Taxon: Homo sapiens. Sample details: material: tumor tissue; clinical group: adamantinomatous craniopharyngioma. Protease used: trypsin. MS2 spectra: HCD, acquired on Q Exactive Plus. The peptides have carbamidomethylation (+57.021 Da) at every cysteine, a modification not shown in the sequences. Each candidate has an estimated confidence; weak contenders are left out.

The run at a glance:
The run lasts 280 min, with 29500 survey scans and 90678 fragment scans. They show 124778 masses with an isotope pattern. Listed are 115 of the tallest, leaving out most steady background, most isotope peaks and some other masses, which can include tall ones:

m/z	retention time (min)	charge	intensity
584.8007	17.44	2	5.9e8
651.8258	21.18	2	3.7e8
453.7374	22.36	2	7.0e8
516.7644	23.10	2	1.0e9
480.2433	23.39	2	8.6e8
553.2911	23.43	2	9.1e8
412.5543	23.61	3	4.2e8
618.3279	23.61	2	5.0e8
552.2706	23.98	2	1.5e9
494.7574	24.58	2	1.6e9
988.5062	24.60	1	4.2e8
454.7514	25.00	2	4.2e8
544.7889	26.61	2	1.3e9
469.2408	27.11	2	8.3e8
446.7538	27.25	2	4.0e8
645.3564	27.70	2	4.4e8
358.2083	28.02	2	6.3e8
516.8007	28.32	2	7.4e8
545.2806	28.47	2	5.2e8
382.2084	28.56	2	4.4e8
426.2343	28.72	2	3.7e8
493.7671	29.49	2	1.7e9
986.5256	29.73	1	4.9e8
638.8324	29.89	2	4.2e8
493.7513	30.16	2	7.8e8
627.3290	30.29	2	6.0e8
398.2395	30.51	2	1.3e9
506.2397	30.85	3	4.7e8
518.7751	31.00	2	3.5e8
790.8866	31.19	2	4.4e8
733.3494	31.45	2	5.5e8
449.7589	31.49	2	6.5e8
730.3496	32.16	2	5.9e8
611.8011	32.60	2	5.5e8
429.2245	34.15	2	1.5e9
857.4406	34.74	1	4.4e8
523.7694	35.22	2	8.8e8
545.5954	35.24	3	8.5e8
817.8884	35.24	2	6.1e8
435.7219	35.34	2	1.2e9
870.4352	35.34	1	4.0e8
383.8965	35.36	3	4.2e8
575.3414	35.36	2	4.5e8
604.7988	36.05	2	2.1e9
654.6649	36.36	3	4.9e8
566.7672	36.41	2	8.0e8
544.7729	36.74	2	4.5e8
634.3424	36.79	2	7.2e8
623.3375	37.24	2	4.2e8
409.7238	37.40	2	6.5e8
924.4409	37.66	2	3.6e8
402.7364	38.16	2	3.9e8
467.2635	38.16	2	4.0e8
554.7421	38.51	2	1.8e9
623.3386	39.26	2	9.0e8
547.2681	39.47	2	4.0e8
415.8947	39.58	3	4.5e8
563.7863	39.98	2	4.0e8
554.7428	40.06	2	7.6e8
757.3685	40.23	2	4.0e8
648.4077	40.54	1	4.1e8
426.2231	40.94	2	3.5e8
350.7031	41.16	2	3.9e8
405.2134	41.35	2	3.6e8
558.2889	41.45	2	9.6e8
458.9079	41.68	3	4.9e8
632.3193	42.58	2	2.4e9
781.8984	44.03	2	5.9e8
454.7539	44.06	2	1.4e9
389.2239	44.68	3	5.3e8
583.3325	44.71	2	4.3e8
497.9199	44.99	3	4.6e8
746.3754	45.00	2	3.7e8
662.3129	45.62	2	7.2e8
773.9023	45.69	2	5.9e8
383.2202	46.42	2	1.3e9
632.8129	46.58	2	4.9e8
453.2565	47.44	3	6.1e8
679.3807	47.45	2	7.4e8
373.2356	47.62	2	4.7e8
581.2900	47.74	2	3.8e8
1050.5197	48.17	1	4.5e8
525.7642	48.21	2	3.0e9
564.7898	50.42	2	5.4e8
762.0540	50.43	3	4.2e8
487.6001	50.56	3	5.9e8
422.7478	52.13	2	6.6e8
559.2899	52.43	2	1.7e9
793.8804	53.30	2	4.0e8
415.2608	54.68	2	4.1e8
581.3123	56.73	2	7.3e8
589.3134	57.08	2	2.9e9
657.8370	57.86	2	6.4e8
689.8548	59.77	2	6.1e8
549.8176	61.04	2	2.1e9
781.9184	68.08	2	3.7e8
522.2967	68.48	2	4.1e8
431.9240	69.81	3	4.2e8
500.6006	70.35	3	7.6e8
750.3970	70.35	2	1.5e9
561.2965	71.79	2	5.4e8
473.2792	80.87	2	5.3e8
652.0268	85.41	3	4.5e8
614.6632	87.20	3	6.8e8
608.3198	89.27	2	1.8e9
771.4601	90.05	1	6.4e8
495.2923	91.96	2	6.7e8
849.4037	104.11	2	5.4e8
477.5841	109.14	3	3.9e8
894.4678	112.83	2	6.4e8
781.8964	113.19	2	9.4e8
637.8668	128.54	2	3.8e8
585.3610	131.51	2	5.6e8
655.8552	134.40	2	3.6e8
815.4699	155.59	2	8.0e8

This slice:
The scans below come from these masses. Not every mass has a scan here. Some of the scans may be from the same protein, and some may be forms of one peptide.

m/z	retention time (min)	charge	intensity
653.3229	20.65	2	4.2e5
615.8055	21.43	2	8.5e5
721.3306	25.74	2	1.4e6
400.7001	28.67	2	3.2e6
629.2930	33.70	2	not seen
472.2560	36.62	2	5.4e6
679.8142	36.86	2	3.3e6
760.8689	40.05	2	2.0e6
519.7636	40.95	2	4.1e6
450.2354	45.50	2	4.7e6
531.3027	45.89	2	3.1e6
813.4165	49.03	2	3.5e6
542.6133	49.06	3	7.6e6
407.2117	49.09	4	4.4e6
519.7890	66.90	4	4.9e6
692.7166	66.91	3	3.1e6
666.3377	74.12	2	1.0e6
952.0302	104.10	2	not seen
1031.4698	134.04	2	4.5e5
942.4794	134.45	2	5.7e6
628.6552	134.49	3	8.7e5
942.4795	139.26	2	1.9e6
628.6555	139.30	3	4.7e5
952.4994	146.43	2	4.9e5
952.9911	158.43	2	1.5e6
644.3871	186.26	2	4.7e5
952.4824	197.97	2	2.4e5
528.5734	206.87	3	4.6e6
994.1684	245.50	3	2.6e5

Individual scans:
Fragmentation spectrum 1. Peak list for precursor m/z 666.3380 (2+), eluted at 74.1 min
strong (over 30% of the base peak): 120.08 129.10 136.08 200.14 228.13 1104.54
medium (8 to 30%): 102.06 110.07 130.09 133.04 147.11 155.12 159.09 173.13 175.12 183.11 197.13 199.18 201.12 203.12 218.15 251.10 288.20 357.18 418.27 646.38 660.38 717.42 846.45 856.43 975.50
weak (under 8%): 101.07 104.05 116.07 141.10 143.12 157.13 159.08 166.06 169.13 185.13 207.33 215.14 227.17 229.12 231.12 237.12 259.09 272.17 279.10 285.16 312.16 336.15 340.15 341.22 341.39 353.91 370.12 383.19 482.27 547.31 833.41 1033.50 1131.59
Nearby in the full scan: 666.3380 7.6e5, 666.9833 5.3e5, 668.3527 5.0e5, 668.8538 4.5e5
Labelled peaks:
147.11 y1
218.15 y2
418.27 y4
547.31 y5
646.38 y6
717.42 y7
846.45 y8
975.50 y9
1104.54 y10
228.13 b2
357.18 b3
129.10 y1-H2O
130.09 y1-NH3
201.12 y2-NH3
340.15 b3-NH3
200.14 a2
102.06 E immonium
Interpretation: NLEEEAVETVAK
Match confidence: 99%
Close rivals: n/a
From: UBX domain-containing protein 10 (UBXN10, Q96LJ8)

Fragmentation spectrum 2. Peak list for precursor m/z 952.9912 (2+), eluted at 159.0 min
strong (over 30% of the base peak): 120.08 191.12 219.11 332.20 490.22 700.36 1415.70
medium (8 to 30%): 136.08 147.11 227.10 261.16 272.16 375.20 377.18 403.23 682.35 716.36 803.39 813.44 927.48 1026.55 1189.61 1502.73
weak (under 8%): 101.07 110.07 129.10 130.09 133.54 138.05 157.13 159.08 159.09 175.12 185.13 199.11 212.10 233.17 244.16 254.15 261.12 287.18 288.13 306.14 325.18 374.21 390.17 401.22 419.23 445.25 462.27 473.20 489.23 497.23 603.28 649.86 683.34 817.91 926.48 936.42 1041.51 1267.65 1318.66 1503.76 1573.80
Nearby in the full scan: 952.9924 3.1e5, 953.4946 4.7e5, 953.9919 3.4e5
Labelled peaks:
147.11 y1
375.20 y4
490.22 y5
700.36 y7
813.44 y8
927.48 y9
1026.55 y10
1189.61 y11
1318.66 y12
1415.70 y13
1502.73 y14
1573.80 y15
219.11 b2
332.20 b3
403.23 b4
716.36 b7
129.10 y1-H2O
130.09 y1-NH3
473.20 y5-NH3
683.34 y7-NH3
191.12 a2
157.13 internal-LA-CO
159.08 internal-AS
185.13 internal-LA
199.11 internal-PE-CO
227.10 internal-PE
233.17 internal-FL-CO
254.15 internal-LAS-H2O
261.16 internal-FL
272.16 internal-LAS
325.18 internal-NLP
377.18 internal-YVN
390.17 internal-PEY
419.23 internal-FLAS
489.23 internal-PEYV
497.23 internal-PIN[Deamidated]GN
120.08 F immonium
136.08 Y immonium
Interpretation: AFLASPEYVNLPIN[Deamidated]GNGK
Match confidence: 95%
Close rivals: n/a
From: Glutathione S-transferase P (GSTP1, P09211)

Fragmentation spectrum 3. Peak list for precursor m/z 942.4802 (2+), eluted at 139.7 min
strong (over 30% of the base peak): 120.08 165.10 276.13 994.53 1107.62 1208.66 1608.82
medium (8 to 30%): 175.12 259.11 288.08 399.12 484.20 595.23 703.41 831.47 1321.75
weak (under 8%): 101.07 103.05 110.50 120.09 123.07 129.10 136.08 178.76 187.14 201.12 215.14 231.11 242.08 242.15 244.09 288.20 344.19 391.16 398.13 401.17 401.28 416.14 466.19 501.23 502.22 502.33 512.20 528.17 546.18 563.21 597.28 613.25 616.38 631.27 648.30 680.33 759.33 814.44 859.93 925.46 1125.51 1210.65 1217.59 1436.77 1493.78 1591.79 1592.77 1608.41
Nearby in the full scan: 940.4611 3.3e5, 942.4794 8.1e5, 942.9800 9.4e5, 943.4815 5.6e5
Labelled peaks:
175.12 y1
288.20 y2
401.28 y3
502.33 y4
616.38 y5
703.41 y6
831.47 y7
994.53 y8
1107.62 y9
1208.66 y10
1321.75 y11
1436.77 y12
1493.78 y13
1608.82 y14
276.13 b2
391.16 b3
563.21 b5
814.44 y7-NH3
1591.79 y14-NH3
859.93 y15-H2O(2+)
259.11 b2-NH3
546.18 b5-NH3
759.33 b7-H2O
187.14 internal-LT-CO
215.14 internal-LT
244.09 internal-QD
288.08 internal-DGD
401.17 internal-DGDL
416.14 internal-QDGD
101.07 Q immonium
120.08 F immonium
136.08 Y immonium
Interpretation: FQDGDLTLYQSNTILR
Match confidence: 99%
Close rivals: n/a
From: Glutathione S-transferase P (GSTP1, P09211)

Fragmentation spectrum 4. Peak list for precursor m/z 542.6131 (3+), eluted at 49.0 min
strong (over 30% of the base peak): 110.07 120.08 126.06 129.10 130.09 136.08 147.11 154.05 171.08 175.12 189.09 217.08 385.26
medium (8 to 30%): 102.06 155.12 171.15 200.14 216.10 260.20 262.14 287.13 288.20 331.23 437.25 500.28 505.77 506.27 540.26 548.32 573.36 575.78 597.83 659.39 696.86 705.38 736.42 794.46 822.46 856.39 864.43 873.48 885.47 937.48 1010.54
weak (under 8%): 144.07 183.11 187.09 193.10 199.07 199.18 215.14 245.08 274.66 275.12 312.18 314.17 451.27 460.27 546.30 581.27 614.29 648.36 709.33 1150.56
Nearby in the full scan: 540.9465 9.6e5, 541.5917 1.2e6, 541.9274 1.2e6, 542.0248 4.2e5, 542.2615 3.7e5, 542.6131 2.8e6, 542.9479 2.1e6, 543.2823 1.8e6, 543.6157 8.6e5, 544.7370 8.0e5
Labelled peaks:
147.11 y1
260.20 y2
331.23 y3
460.27 y4
573.36 y5
736.42 y6
873.48 y7
437.25 y7(2+)
1010.54 y8
505.77 y8(2+)
597.83 y10(2+)
648.36 y11(2+)
705.38 y12(2+)
217.08 b2
129.10 y1-H2O
130.09 y1-NH3
696.86 y12-NH3(2+)
199.07 b2-H2O
189.09 a2
216.10 internal-NT
275.12 internal-HH
287.13 internal-NTA
314.17 internal-LEA
102.06 E immonium
110.07 H immonium
136.08 Y immonium
Interpretation: SENTAIHHYLEALK
Match confidence: 99%
Close rivals: n/a
From: Interferon-induced protein with tetratricopeptide repeats 5 (IFIT5, Q13325)

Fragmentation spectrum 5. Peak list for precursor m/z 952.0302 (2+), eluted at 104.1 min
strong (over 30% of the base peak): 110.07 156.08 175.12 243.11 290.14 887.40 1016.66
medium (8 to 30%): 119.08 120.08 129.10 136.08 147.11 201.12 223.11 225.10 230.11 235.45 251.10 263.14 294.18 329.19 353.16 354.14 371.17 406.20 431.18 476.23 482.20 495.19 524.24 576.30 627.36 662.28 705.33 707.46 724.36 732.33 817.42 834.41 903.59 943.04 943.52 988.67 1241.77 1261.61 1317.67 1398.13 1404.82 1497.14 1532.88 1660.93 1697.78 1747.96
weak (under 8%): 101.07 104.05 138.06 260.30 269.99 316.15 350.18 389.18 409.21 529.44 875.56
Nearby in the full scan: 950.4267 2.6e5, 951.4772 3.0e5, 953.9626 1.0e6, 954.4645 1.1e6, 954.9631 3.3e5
Labelled peaks:
156.08 y1
243.11 y2
371.17 y3
662.28 y5
887.40 y8
707.46 b7
903.59 b9
1016.66 b10
1241.77 b13
1404.82 b14
1532.88 b15
1660.93 b16
1747.96 b17
225.10 y2-H2O
353.16 y3-H2O
354.14 y3-NH3
482.20 y4-NH3
943.04 prec-H2O(2+)
943.52 prec-NH3(2+)
389.18 internal-PGAY
101.07 Q immonium
110.07 H immonium
136.08 Y immonium
Interpretation: RPGIIVAPVLPGAYQQSH
Match confidence: 90%
Close rivals: n/a
From: Isoform 2 of Nebulette (NEBL, O76041-2)

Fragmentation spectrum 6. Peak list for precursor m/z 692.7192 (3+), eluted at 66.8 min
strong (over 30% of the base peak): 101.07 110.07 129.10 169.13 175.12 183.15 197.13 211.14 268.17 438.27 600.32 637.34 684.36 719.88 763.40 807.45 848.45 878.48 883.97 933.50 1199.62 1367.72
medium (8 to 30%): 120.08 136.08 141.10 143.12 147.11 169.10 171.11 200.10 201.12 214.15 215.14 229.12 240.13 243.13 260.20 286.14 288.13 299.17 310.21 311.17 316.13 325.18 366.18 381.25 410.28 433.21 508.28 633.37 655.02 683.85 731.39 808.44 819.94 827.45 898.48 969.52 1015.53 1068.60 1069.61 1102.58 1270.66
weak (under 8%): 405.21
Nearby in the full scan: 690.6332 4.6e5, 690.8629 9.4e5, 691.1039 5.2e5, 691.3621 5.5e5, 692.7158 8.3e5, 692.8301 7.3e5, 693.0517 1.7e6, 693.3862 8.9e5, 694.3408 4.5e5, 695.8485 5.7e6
Labelled peaks:
175.12 y1
637.34 y5
807.45 y7
878.48 y8
1015.53 y9
508.28 y9(2+)
1102.58 y10
1199.62 y11
600.32 y11(2+)
1270.66 y12
1367.72 y13
684.36 y13(2+)
719.88 y14(2+)
763.40 y15(2+)
819.94 y16(2+)
848.45 y17(2+)
883.97 y18(2+)
933.50 y19(2+)
655.02 y20(3+)
211.14 b2
310.21 b3
381.25 b4
438.27 b5
183.15 a2
410.28 a5
141.10 internal-AP-CO
143.12 internal-VA-CO
169.10 internal-AP
169.13 internal-PV-CO
171.11 internal-VA
197.13 internal-PV
201.12 internal-LS
240.13 internal-APA
268.17 internal-PVA
325.18 internal-PVAG
366.18 internal-VHE
110.07 H immonium
Interpretation: LPVAGLSAPAPSHAGLPVHER
Match confidence: 99%
Close rivals: n/a
From: Cardiotrophin-1 (CTF1, Q16619)

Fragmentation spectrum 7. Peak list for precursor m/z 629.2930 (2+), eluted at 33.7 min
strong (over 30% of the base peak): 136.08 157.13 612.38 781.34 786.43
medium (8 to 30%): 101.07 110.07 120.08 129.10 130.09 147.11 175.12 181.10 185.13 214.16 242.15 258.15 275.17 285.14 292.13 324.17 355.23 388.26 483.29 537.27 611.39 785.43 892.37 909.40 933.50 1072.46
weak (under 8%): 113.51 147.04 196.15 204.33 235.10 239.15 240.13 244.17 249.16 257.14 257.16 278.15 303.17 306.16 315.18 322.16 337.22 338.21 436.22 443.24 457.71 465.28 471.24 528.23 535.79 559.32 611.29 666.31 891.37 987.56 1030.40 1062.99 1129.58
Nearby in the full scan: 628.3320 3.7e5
Labelled peaks:
147.11 y1
278.15 y2
436.22 y4
537.27 y5
666.31 y6
781.34 y7
909.40 y8
1072.46 y9
185.13 b2
129.10 y1-H2O
130.09 y1-NH3
892.37 y8-NH3
157.13 a2
101.07 Q immonium
136.08 Y immonium
Interpretation: ALYQDETGTMK via the M+1 peak
Match confidence: 99%
Close rivals: n/a
From: UBX domain-containing protein 10 (UBXN10, Q96LJ8)

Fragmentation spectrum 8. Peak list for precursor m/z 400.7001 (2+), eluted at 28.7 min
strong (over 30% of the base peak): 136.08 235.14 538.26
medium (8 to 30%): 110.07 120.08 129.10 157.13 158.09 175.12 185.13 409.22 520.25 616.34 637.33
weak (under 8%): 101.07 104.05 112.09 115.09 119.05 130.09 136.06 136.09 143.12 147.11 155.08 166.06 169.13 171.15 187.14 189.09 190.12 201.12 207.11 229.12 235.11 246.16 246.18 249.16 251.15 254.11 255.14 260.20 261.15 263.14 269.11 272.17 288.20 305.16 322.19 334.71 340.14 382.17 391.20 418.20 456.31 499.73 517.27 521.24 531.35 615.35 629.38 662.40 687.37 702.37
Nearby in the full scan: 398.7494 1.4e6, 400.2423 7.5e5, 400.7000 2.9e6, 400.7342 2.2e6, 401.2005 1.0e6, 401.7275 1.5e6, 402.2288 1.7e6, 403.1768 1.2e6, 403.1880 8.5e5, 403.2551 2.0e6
Labelled peaks:
391.20 y4
263.14 b2
538.26 b5
520.25 b5-H2O
235.14 a2
120.08 F immonium
136.08 Y immonium
Interpretation: VYFAGFP
Match confidence: 65%
Close rivals: n/a
From: Vitamin K-dependent protein S (PROS1, P07225), if the peptide is right

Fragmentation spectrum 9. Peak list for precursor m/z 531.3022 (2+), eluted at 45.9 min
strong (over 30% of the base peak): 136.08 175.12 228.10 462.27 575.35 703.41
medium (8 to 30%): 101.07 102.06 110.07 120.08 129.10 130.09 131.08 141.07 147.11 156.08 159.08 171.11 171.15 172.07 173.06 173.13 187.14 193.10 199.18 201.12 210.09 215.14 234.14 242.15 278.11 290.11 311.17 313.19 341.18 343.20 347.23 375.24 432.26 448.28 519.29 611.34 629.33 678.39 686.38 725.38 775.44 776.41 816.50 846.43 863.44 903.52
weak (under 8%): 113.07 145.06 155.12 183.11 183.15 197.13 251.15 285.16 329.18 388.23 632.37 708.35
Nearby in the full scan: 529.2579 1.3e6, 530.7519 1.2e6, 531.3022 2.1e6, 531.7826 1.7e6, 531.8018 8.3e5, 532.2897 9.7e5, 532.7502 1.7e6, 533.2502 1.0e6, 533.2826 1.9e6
Labelled peaks:
175.12 y1
375.24 y3
462.27 y4
575.35 y5
703.41 y6
816.50 y7
903.52 y8
159.08 b2
686.38 y6-NH3
343.20 y6-H2O(2+)
141.07 b2-H2O
228.10 b3-H2O
341.18 b4-H2O
131.08 a2
311.17 internal-SLQ-H2O
329.18 internal-SLQ
101.07 Q immonium
Interpretation: ASSLQLSSIR
Match confidence: 99%
Close rivals: n/a
From: UBX domain-containing protein 10 (UBXN10, Q96LJ8)

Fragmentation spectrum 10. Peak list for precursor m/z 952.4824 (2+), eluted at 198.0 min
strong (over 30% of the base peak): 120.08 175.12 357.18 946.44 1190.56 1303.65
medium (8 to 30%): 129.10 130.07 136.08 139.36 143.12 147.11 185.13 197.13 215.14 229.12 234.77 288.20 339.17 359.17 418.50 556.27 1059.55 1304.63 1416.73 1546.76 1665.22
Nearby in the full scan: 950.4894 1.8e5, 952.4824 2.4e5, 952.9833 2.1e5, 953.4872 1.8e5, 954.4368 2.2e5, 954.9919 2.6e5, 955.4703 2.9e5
Labelled peaks:
175.12 y1
288.20 y2
946.44 y8
1190.56 y10
1303.65 y11
1416.73 y12
357.18 b3
339.17 b3-H2O
215.14 a2
229.12 internal-DL
359.17 internal-LNM
Interpretation: ELNMIIMLPDETTDLR
Match confidence: 99%
Close rivals: n/a
From: Serpin B6 (SERPINB6, P35237)

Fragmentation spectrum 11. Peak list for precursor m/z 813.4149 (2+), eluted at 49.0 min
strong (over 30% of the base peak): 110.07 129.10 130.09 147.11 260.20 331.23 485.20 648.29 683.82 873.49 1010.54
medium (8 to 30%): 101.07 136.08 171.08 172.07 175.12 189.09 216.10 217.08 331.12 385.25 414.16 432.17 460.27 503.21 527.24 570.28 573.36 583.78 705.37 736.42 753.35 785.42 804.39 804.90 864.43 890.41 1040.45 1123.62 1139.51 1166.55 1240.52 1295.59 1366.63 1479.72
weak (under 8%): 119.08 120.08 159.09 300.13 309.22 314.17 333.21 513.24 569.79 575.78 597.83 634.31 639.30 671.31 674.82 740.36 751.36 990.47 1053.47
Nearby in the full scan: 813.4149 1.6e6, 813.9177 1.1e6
Same neutral mass as scan 4, in a different charge state and at about the same time. The peaks in common include scan 4's y3, y4, y5, y6, y7, y8, y10(2+) and y12(2+).
Labelled peaks:
147.11 y1
260.20 y2
331.23 y3
460.27 y4
573.36 y5
736.42 y6
873.49 y7
1010.54 y8
1123.62 y9
597.83 y10(2+)
705.37 y12(2+)
217.08 b2
331.12 b3
432.17 b4
503.21 b5
753.35 b7
890.41 b8
1053.47 b9
527.24 b9(2+)
1166.55 b10
583.78 b10(2+)
1295.59 b11
648.29 b11(2+)
1366.63 b12
683.82 b12(2+)
1479.72 b13
740.36 b13(2+)
129.10 y1-H2O
130.09 y1-NH3
414.16 b4-H2O
485.20 b5-H2O
639.30 b11-H2O(2+)
674.82 b12-H2O(2+)
189.09 a2
804.90 prec-NH3(2+)
216.10 internal-NT
314.17 internal-LEA
110.07 H immonium
136.08 Y immonium
Interpretation: SENTAIHHYLEALK
Match confidence: 99%
Close rivals: n/a
From: Interferon-induced protein with tetratricopeptide repeats 5 (IFIT5, Q13325)
Further peaks fit a co-eluting peptide: GNQWVGYDDQESVK (2+, m/z 812.87): b2 172.07, b3 300.13, y3 333.21, y9 1040.45, y10 1139.51

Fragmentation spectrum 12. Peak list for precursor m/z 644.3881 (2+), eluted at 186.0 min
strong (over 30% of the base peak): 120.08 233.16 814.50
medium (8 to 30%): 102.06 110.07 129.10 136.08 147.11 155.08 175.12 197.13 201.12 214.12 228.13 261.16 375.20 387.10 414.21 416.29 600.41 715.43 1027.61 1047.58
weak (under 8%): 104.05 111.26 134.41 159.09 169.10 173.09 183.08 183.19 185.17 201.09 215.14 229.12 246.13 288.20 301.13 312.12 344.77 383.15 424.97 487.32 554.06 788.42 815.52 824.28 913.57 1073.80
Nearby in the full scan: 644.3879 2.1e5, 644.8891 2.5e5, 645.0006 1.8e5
Labelled peaks:
147.11 y1
416.29 y4
487.32 y5
600.41 y6
715.43 y7
814.50 y8
913.57 y9
1027.61 y10
261.16 b2
375.20 b3
129.10 y1-H2O
233.16 a2
201.12 internal-DI-CO
214.12 internal-NV
228.13 internal-LN
229.12 internal-DI
120.08 F immonium
Interpretation: FLNVVDIAGLVK
Match confidence: 99%
Close rivals: n/a
From: Obg-like ATPase 1 (OLA1, Q9NTK5)

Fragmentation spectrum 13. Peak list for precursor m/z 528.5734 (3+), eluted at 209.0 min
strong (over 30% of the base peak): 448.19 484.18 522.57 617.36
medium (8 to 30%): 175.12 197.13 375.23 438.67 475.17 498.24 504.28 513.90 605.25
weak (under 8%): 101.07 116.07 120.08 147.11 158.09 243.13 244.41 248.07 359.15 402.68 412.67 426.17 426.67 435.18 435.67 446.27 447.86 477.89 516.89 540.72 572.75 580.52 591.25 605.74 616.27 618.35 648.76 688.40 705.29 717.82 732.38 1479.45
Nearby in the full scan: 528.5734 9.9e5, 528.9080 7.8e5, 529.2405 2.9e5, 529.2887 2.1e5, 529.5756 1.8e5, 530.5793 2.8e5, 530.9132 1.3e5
Labelled peaks: no ion series assigned
Interpretation: unidentified

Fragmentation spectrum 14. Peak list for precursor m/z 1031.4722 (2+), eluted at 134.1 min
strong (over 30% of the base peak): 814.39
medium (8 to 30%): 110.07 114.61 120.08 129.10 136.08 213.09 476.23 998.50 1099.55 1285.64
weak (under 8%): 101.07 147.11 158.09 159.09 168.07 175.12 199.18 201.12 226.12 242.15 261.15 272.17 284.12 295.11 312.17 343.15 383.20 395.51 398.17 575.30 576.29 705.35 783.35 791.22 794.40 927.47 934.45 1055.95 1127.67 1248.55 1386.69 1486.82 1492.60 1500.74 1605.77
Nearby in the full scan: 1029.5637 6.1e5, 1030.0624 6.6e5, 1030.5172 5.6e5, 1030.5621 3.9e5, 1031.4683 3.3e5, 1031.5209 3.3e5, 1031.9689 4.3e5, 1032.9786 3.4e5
Labelled peaks:
175.12 y1
814.39 y7
927.47 y8
998.50 y9
1099.55 y10
1285.64 y11
1386.69 y12
1500.74 y13
1248.55 b11
158.09 y1-NH3
213.09 internal-DP
284.12 internal-PDA
398.17 internal-PDAN
136.08 Y immonium
159.09 W immonium
Interpretation: YDPDANTWTALPPMNEAR
Match confidence: 90%
Close rivals: n/a
From: Gigaxonin (GAN, Q9H2C0)

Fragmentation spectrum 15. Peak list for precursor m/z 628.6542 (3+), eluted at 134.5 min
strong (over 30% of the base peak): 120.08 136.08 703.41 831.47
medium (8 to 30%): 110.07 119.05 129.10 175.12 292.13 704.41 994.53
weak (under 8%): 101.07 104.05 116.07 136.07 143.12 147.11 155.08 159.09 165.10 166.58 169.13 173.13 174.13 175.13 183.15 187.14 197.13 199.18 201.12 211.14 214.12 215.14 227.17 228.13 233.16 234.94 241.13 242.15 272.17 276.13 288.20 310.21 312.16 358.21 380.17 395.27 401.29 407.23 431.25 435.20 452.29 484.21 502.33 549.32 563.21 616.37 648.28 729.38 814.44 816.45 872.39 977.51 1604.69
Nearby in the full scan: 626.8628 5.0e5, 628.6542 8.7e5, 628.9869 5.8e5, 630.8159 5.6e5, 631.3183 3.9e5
Same neutral mass as scan 3, at another charge, but 5 min earlier. Recurring here: that scan's y1, y2, y3, y4, y5, y6, y7 and y8.
Labelled peaks:
175.12 y1
288.20 y2
401.29 y3
502.33 y4
616.37 y5
703.41 y6
831.47 y7
994.53 y8
276.13 b2
563.21 b5
814.44 y7-NH3
407.23 y7-H2O(2+)
977.51 y8-NH3
187.14 internal-LT-CO
197.13 internal-LT-H2O
199.18 internal-IL-CO
215.14 internal-LT
227.17 internal-IL
292.13 internal-YQ
101.07 Q immonium
120.08 F immonium
136.08 Y immonium
Interpretation: FQDGDLTLYQSNTILR
Match confidence: 99%
Close rivals: n/a
From: Glutathione S-transferase P (GSTP1, P09211)

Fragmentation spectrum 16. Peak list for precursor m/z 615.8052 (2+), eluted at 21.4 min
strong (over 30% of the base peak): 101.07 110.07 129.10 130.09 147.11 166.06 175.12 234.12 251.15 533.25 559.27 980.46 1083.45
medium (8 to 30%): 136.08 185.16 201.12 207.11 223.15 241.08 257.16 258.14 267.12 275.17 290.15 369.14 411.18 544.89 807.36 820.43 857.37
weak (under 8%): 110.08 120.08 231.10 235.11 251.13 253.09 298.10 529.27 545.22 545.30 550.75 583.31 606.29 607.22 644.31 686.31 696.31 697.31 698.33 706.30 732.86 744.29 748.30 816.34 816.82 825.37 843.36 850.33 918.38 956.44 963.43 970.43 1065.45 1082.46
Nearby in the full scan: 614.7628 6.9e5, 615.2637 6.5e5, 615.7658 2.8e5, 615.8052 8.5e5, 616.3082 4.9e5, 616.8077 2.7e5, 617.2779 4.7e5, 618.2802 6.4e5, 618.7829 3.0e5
Labelled peaks:
147.11 y1
275.17 y2
545.30 y5
820.43 y7
980.46 y8
559.27 y9(2+)
251.15 b2
411.18 b3
686.31 b5
857.37 b7
956.44 b8
129.10 y1-H2O
130.09 y1-NH3
257.16 y2-H2O
258.14 y2-NH3
963.43 y8-NH3
550.75 y9-NH3(2+)
223.15 a2
298.10 internal-HC
101.07 Q immonium
110.07 H immonium
120.08 F immonium
Interpretation: IHCFQGNVQK
Match confidence: 99%
Close rivals: n/a
From: Intraflagellar transport protein 140 homolog (IFT140, Q96RY7)

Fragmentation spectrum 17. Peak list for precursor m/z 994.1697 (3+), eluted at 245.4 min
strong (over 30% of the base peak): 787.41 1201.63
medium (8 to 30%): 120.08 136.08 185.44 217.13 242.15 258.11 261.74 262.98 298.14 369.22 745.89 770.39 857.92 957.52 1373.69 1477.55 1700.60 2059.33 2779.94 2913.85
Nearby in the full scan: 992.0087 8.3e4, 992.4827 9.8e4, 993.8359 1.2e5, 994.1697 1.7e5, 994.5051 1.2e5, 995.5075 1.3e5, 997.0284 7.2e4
Labelled peaks:
369.22 y3
787.41 y7
957.52 y9
1201.63 y11
1373.69 y13
770.39 y7-NH3
242.15 internal-QL
258.11 internal-EQ
120.08 F immonium
136.08 Y immonium
Interpretation: YAEQLLQEYVQLQGDPFGLPSFSPPR via the M+1 peak
Match confidence: 60%
Close rivals: n/a
From: Cardiotrophin-1 (CTF1, Q16619), if the peptide is right

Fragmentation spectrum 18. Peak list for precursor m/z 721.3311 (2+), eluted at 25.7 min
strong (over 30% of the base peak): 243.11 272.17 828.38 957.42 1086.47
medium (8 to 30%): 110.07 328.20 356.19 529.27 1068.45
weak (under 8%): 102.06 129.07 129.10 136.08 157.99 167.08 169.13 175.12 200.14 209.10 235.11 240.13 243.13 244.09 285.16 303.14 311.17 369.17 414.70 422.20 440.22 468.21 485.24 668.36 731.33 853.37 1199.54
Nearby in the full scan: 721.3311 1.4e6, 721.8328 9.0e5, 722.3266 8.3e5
Labelled peaks:
175.12 y1
272.17 y2
529.27 y4
731.33 y6
828.38 y7
414.70 y7(2+)
957.42 y8
1086.47 y9
1199.54 y10
129.07 b2
243.11 b3
356.19 b4
485.24 b5
468.21 b5-NH3
328.20 a4
243.13 internal-LE
244.09 internal-DQ
285.16 internal-GNL
102.06 E immonium
Interpretation: AGNLEEPSDQEPR
Match confidence: 99%
Close rivals: n/a
From: UBX domain-containing protein 10 (UBXN10, Q96LJ8)

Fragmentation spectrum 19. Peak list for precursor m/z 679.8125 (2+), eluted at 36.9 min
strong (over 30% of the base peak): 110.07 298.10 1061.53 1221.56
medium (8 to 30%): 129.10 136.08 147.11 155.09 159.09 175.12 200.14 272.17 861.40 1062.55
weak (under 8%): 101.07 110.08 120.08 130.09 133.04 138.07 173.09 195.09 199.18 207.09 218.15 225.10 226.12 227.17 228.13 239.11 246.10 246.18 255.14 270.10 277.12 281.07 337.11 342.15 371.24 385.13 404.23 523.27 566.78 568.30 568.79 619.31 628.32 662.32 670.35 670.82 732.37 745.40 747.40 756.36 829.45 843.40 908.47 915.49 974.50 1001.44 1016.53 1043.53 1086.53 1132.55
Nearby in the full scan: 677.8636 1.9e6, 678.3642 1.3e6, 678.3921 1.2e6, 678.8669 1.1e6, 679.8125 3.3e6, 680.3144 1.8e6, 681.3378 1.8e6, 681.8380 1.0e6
Labelled peaks:
175.12 y1
272.17 y2
371.24 y3
732.37 y6
974.50 y8
1061.53 y9
1221.56 y10
298.10 b2
385.13 b3
255.14 y2-NH3
843.40 y7-H2O
270.10 a2
110.07 H immonium
133.04 C(cam) immonium
Interpretation: HCSIETMEVPR
Match confidence: 99%
Close rivals: n/a
From: UBX domain-containing protein 10 (UBXN10, Q96LJ8)

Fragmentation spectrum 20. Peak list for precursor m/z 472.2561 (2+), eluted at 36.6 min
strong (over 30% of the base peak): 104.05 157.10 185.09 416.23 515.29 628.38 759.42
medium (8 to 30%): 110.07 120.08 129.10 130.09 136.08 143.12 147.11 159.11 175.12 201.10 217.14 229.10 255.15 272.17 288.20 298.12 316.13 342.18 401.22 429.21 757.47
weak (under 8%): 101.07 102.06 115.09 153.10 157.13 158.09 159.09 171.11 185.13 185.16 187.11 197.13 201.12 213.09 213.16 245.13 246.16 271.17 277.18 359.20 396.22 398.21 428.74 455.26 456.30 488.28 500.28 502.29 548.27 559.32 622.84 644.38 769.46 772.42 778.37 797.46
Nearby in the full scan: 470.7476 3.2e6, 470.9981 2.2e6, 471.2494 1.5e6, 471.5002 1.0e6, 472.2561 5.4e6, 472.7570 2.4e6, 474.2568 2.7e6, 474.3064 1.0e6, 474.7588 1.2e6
Labelled peaks:
175.12 y1
272.17 y2
359.20 y3
416.23 y4
515.29 y5
628.38 y6
759.42 y7
428.74 y8(2+)
185.09 b2
316.13 b3
429.21 b4
158.09 y1-NH3
255.15 y2-NH3
398.21 y4-H2O
298.12 b3-H2O
157.10 a2
401.22 a4
185.16 internal-IV-CO
201.10 internal-PM-CO
213.16 internal-IV
217.14 internal-MI-CO
229.10 internal-PM
245.13 internal-MI
342.18 internal-PMI
104.05 M immonium
Interpretation: SPMIVGSPR
Match confidence: 99%
Close rivals: n/a
From: Myeloid-associated differentiation marker (MYADM, Q96S97)

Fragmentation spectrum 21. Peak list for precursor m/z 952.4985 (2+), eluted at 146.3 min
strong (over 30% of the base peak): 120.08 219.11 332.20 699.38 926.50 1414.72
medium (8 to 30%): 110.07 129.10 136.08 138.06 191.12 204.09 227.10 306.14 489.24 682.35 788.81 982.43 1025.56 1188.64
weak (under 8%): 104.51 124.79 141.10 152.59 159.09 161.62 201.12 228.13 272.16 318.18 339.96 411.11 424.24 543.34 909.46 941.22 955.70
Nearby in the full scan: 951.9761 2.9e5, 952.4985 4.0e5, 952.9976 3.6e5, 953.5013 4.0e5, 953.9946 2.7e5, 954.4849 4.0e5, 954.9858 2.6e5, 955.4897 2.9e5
Relative to scan 2, this peptide measures about 0.99 Da lighter. Shared peaks include that scan's b2 and b3. Moved by the same mass: scan 2's y5 to 489.24, y7 to 699.38, y9 to 926.50, y10 to 1025.56, y11 to 1188.64.
Labelled peaks:
318.18 y3
489.24 y5
699.38 y7
926.50 y9
1025.56 y10
1188.64 y11
1414.72 y13
219.11 b2
332.20 b3
129.10 y1-H2O
682.35 y7-NH3
909.46 y9-NH3
191.12 a2
227.10 internal-PE
228.13 internal-NL
272.16 internal-LAS
120.08 F immonium
136.08 Y immonium
Interpretation: AFLASPEYVNLPINGNGK
Match confidence: 99%
Close rivals: n/a
From: Glutathione S-transferase P (GSTP1, P09211)

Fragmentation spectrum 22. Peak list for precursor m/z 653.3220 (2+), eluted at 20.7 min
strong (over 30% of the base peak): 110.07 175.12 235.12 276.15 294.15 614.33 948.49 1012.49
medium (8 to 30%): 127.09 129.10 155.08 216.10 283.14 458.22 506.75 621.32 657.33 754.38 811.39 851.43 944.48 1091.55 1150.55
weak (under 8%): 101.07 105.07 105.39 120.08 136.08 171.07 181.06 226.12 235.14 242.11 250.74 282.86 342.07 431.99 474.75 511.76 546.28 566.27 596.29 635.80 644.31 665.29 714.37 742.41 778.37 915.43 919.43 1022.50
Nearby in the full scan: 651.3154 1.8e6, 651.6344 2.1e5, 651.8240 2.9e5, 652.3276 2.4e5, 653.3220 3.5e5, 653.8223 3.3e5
Labelled peaks:
175.12 y1
665.29 y5
778.37 y6
915.43 y7
458.22 y7(2+)
1012.49 y8
506.75 y8(2+)
294.15 b3
566.27 b10(2+)
714.37 y6-CH4SO
851.43 y7-CH4SO
948.49 y8-CH4SO
474.75 y8-CH4SO(2+)
276.15 b3-H2O
129.10 a2
621.32 prec-CH4SO(2+)
644.31 prec-H2O(2+)
235.12 internal-HP
110.07 H immonium
Interpretation: GVHPHIVEM[Oxidation]DR
Match confidence: 99%
Close rivals: n/a
From: Isoform 2 of Nebulette (NEBL, O76041-2) (or a close relative)

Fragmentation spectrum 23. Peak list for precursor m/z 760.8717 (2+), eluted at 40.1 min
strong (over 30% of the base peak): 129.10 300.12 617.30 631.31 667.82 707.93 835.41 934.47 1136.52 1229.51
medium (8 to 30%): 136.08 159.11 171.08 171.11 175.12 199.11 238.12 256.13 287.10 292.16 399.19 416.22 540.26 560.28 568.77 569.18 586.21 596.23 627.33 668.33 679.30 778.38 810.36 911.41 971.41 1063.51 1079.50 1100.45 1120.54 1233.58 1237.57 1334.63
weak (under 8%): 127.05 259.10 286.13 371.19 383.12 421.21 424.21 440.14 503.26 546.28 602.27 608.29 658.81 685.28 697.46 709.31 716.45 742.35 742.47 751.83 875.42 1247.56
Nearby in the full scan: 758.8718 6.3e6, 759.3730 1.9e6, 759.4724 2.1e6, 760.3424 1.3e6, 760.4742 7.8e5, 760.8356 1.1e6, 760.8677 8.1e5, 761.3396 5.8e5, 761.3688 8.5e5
Labelled peaks:
596.23 y5
709.31 y6
810.36 y7
911.41 y8
1079.50 y10
540.26 y10(2+)
1136.52 y11
568.77 y11(2+)
1237.57 y12
1334.63 y13
667.82 y13(2+)
129.10 y1-H2O
658.81 y13-H2O(2+)
424.21 b5-H2O
159.11 a2
238.12 internal-PTG-H2O
256.13 internal-PTG
371.19 internal-PATT
Interpretation: SVPTGPATTICSSDK
Match confidence: 90%
Close rivals: n/a
From: Keratin-associated protein 3-2 (KRTAP3-2, Q9BYR7) (or a close relative)

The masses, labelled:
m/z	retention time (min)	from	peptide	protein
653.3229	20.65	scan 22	GVHPHIVEM[Oxidation]DR	NEBL (or a close relative)
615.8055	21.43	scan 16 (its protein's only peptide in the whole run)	IHCFQGNVQK	IFT140 (rests on one peptide)
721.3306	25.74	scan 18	AGNLEEPSDQEPR	UBXN10
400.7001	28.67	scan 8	VYFAGFP (uncertain)	PROS1, if the peptide is right
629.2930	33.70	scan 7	ALYQDETGTMK via the M+1 peak	UBXN10
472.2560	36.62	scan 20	SPMIVGSPR	MYADM
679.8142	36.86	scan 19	HCSIETMEVPR	UBXN10
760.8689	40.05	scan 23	SVPTGPATTICSSDK	KRTAP3-2 (or a close relative)
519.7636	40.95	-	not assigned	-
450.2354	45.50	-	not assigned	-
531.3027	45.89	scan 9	ASSLQLSSIR	UBXN10
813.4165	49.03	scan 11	SENTAIHHYLEALK	IFIT5
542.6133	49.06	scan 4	SENTAIHHYLEALK	IFIT5
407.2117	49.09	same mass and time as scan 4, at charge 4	SENTAIHHYLEALK	IFIT5
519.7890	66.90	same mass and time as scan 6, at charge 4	LPVAGLSAPAPSHAGLPVHER	CTF1
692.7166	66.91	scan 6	LPVAGLSAPAPSHAGLPVHER	CTF1
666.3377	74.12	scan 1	NLEEEAVETVAK	UBXN10
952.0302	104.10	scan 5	RPGIIVAPVLPGAYQQSH	NEBL
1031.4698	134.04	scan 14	YDPDANTWTALPPMNEAR	GAN
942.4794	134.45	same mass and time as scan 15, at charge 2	FQDGDLTLYQSNTILR	GSTP1
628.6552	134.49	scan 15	FQDGDLTLYQSNTILR	GSTP1
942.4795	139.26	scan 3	FQDGDLTLYQSNTILR	GSTP1
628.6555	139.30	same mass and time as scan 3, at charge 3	FQDGDLTLYQSNTILR	GSTP1
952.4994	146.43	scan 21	AFLASPEYVNLPINGNGK	GSTP1
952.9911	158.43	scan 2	AFLASPEYVNLPIN[Deamidated]GNGK	GSTP1
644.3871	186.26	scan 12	FLNVVDIAGLVK	OLA1
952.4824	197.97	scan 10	ELNMIIMLPDETTDLR	SERPINB6
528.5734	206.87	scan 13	not assigned	-
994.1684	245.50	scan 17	YAEQLLQEYVQLQGDPFGLPSFSPPR via the M+1 peak (uncertain)	CTF1, if the peptide is right

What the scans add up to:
- Scans 1, 7, 9, 18 and 19: 5 peptides of UBX domain-containing protein 10 (UBXN10, Q96LJ8). These scans cover residues 124-135, 137-157, 186-198 and 238-248 of its 280 residues.
- Scans 2, 3, 15 and 21: 2 peptides of Glutathione S-transferase P (GSTP1, P09211). These scans cover residues 56-71 and 192-209 of its 210 residues.
- Scans 5 and 22: 2 peptides of Isoform 2 of Nebulette (NEBL, O76041-2). These scans cover residues 160-188 of its 270 residues. 1 of the peptides could also come from a close relative.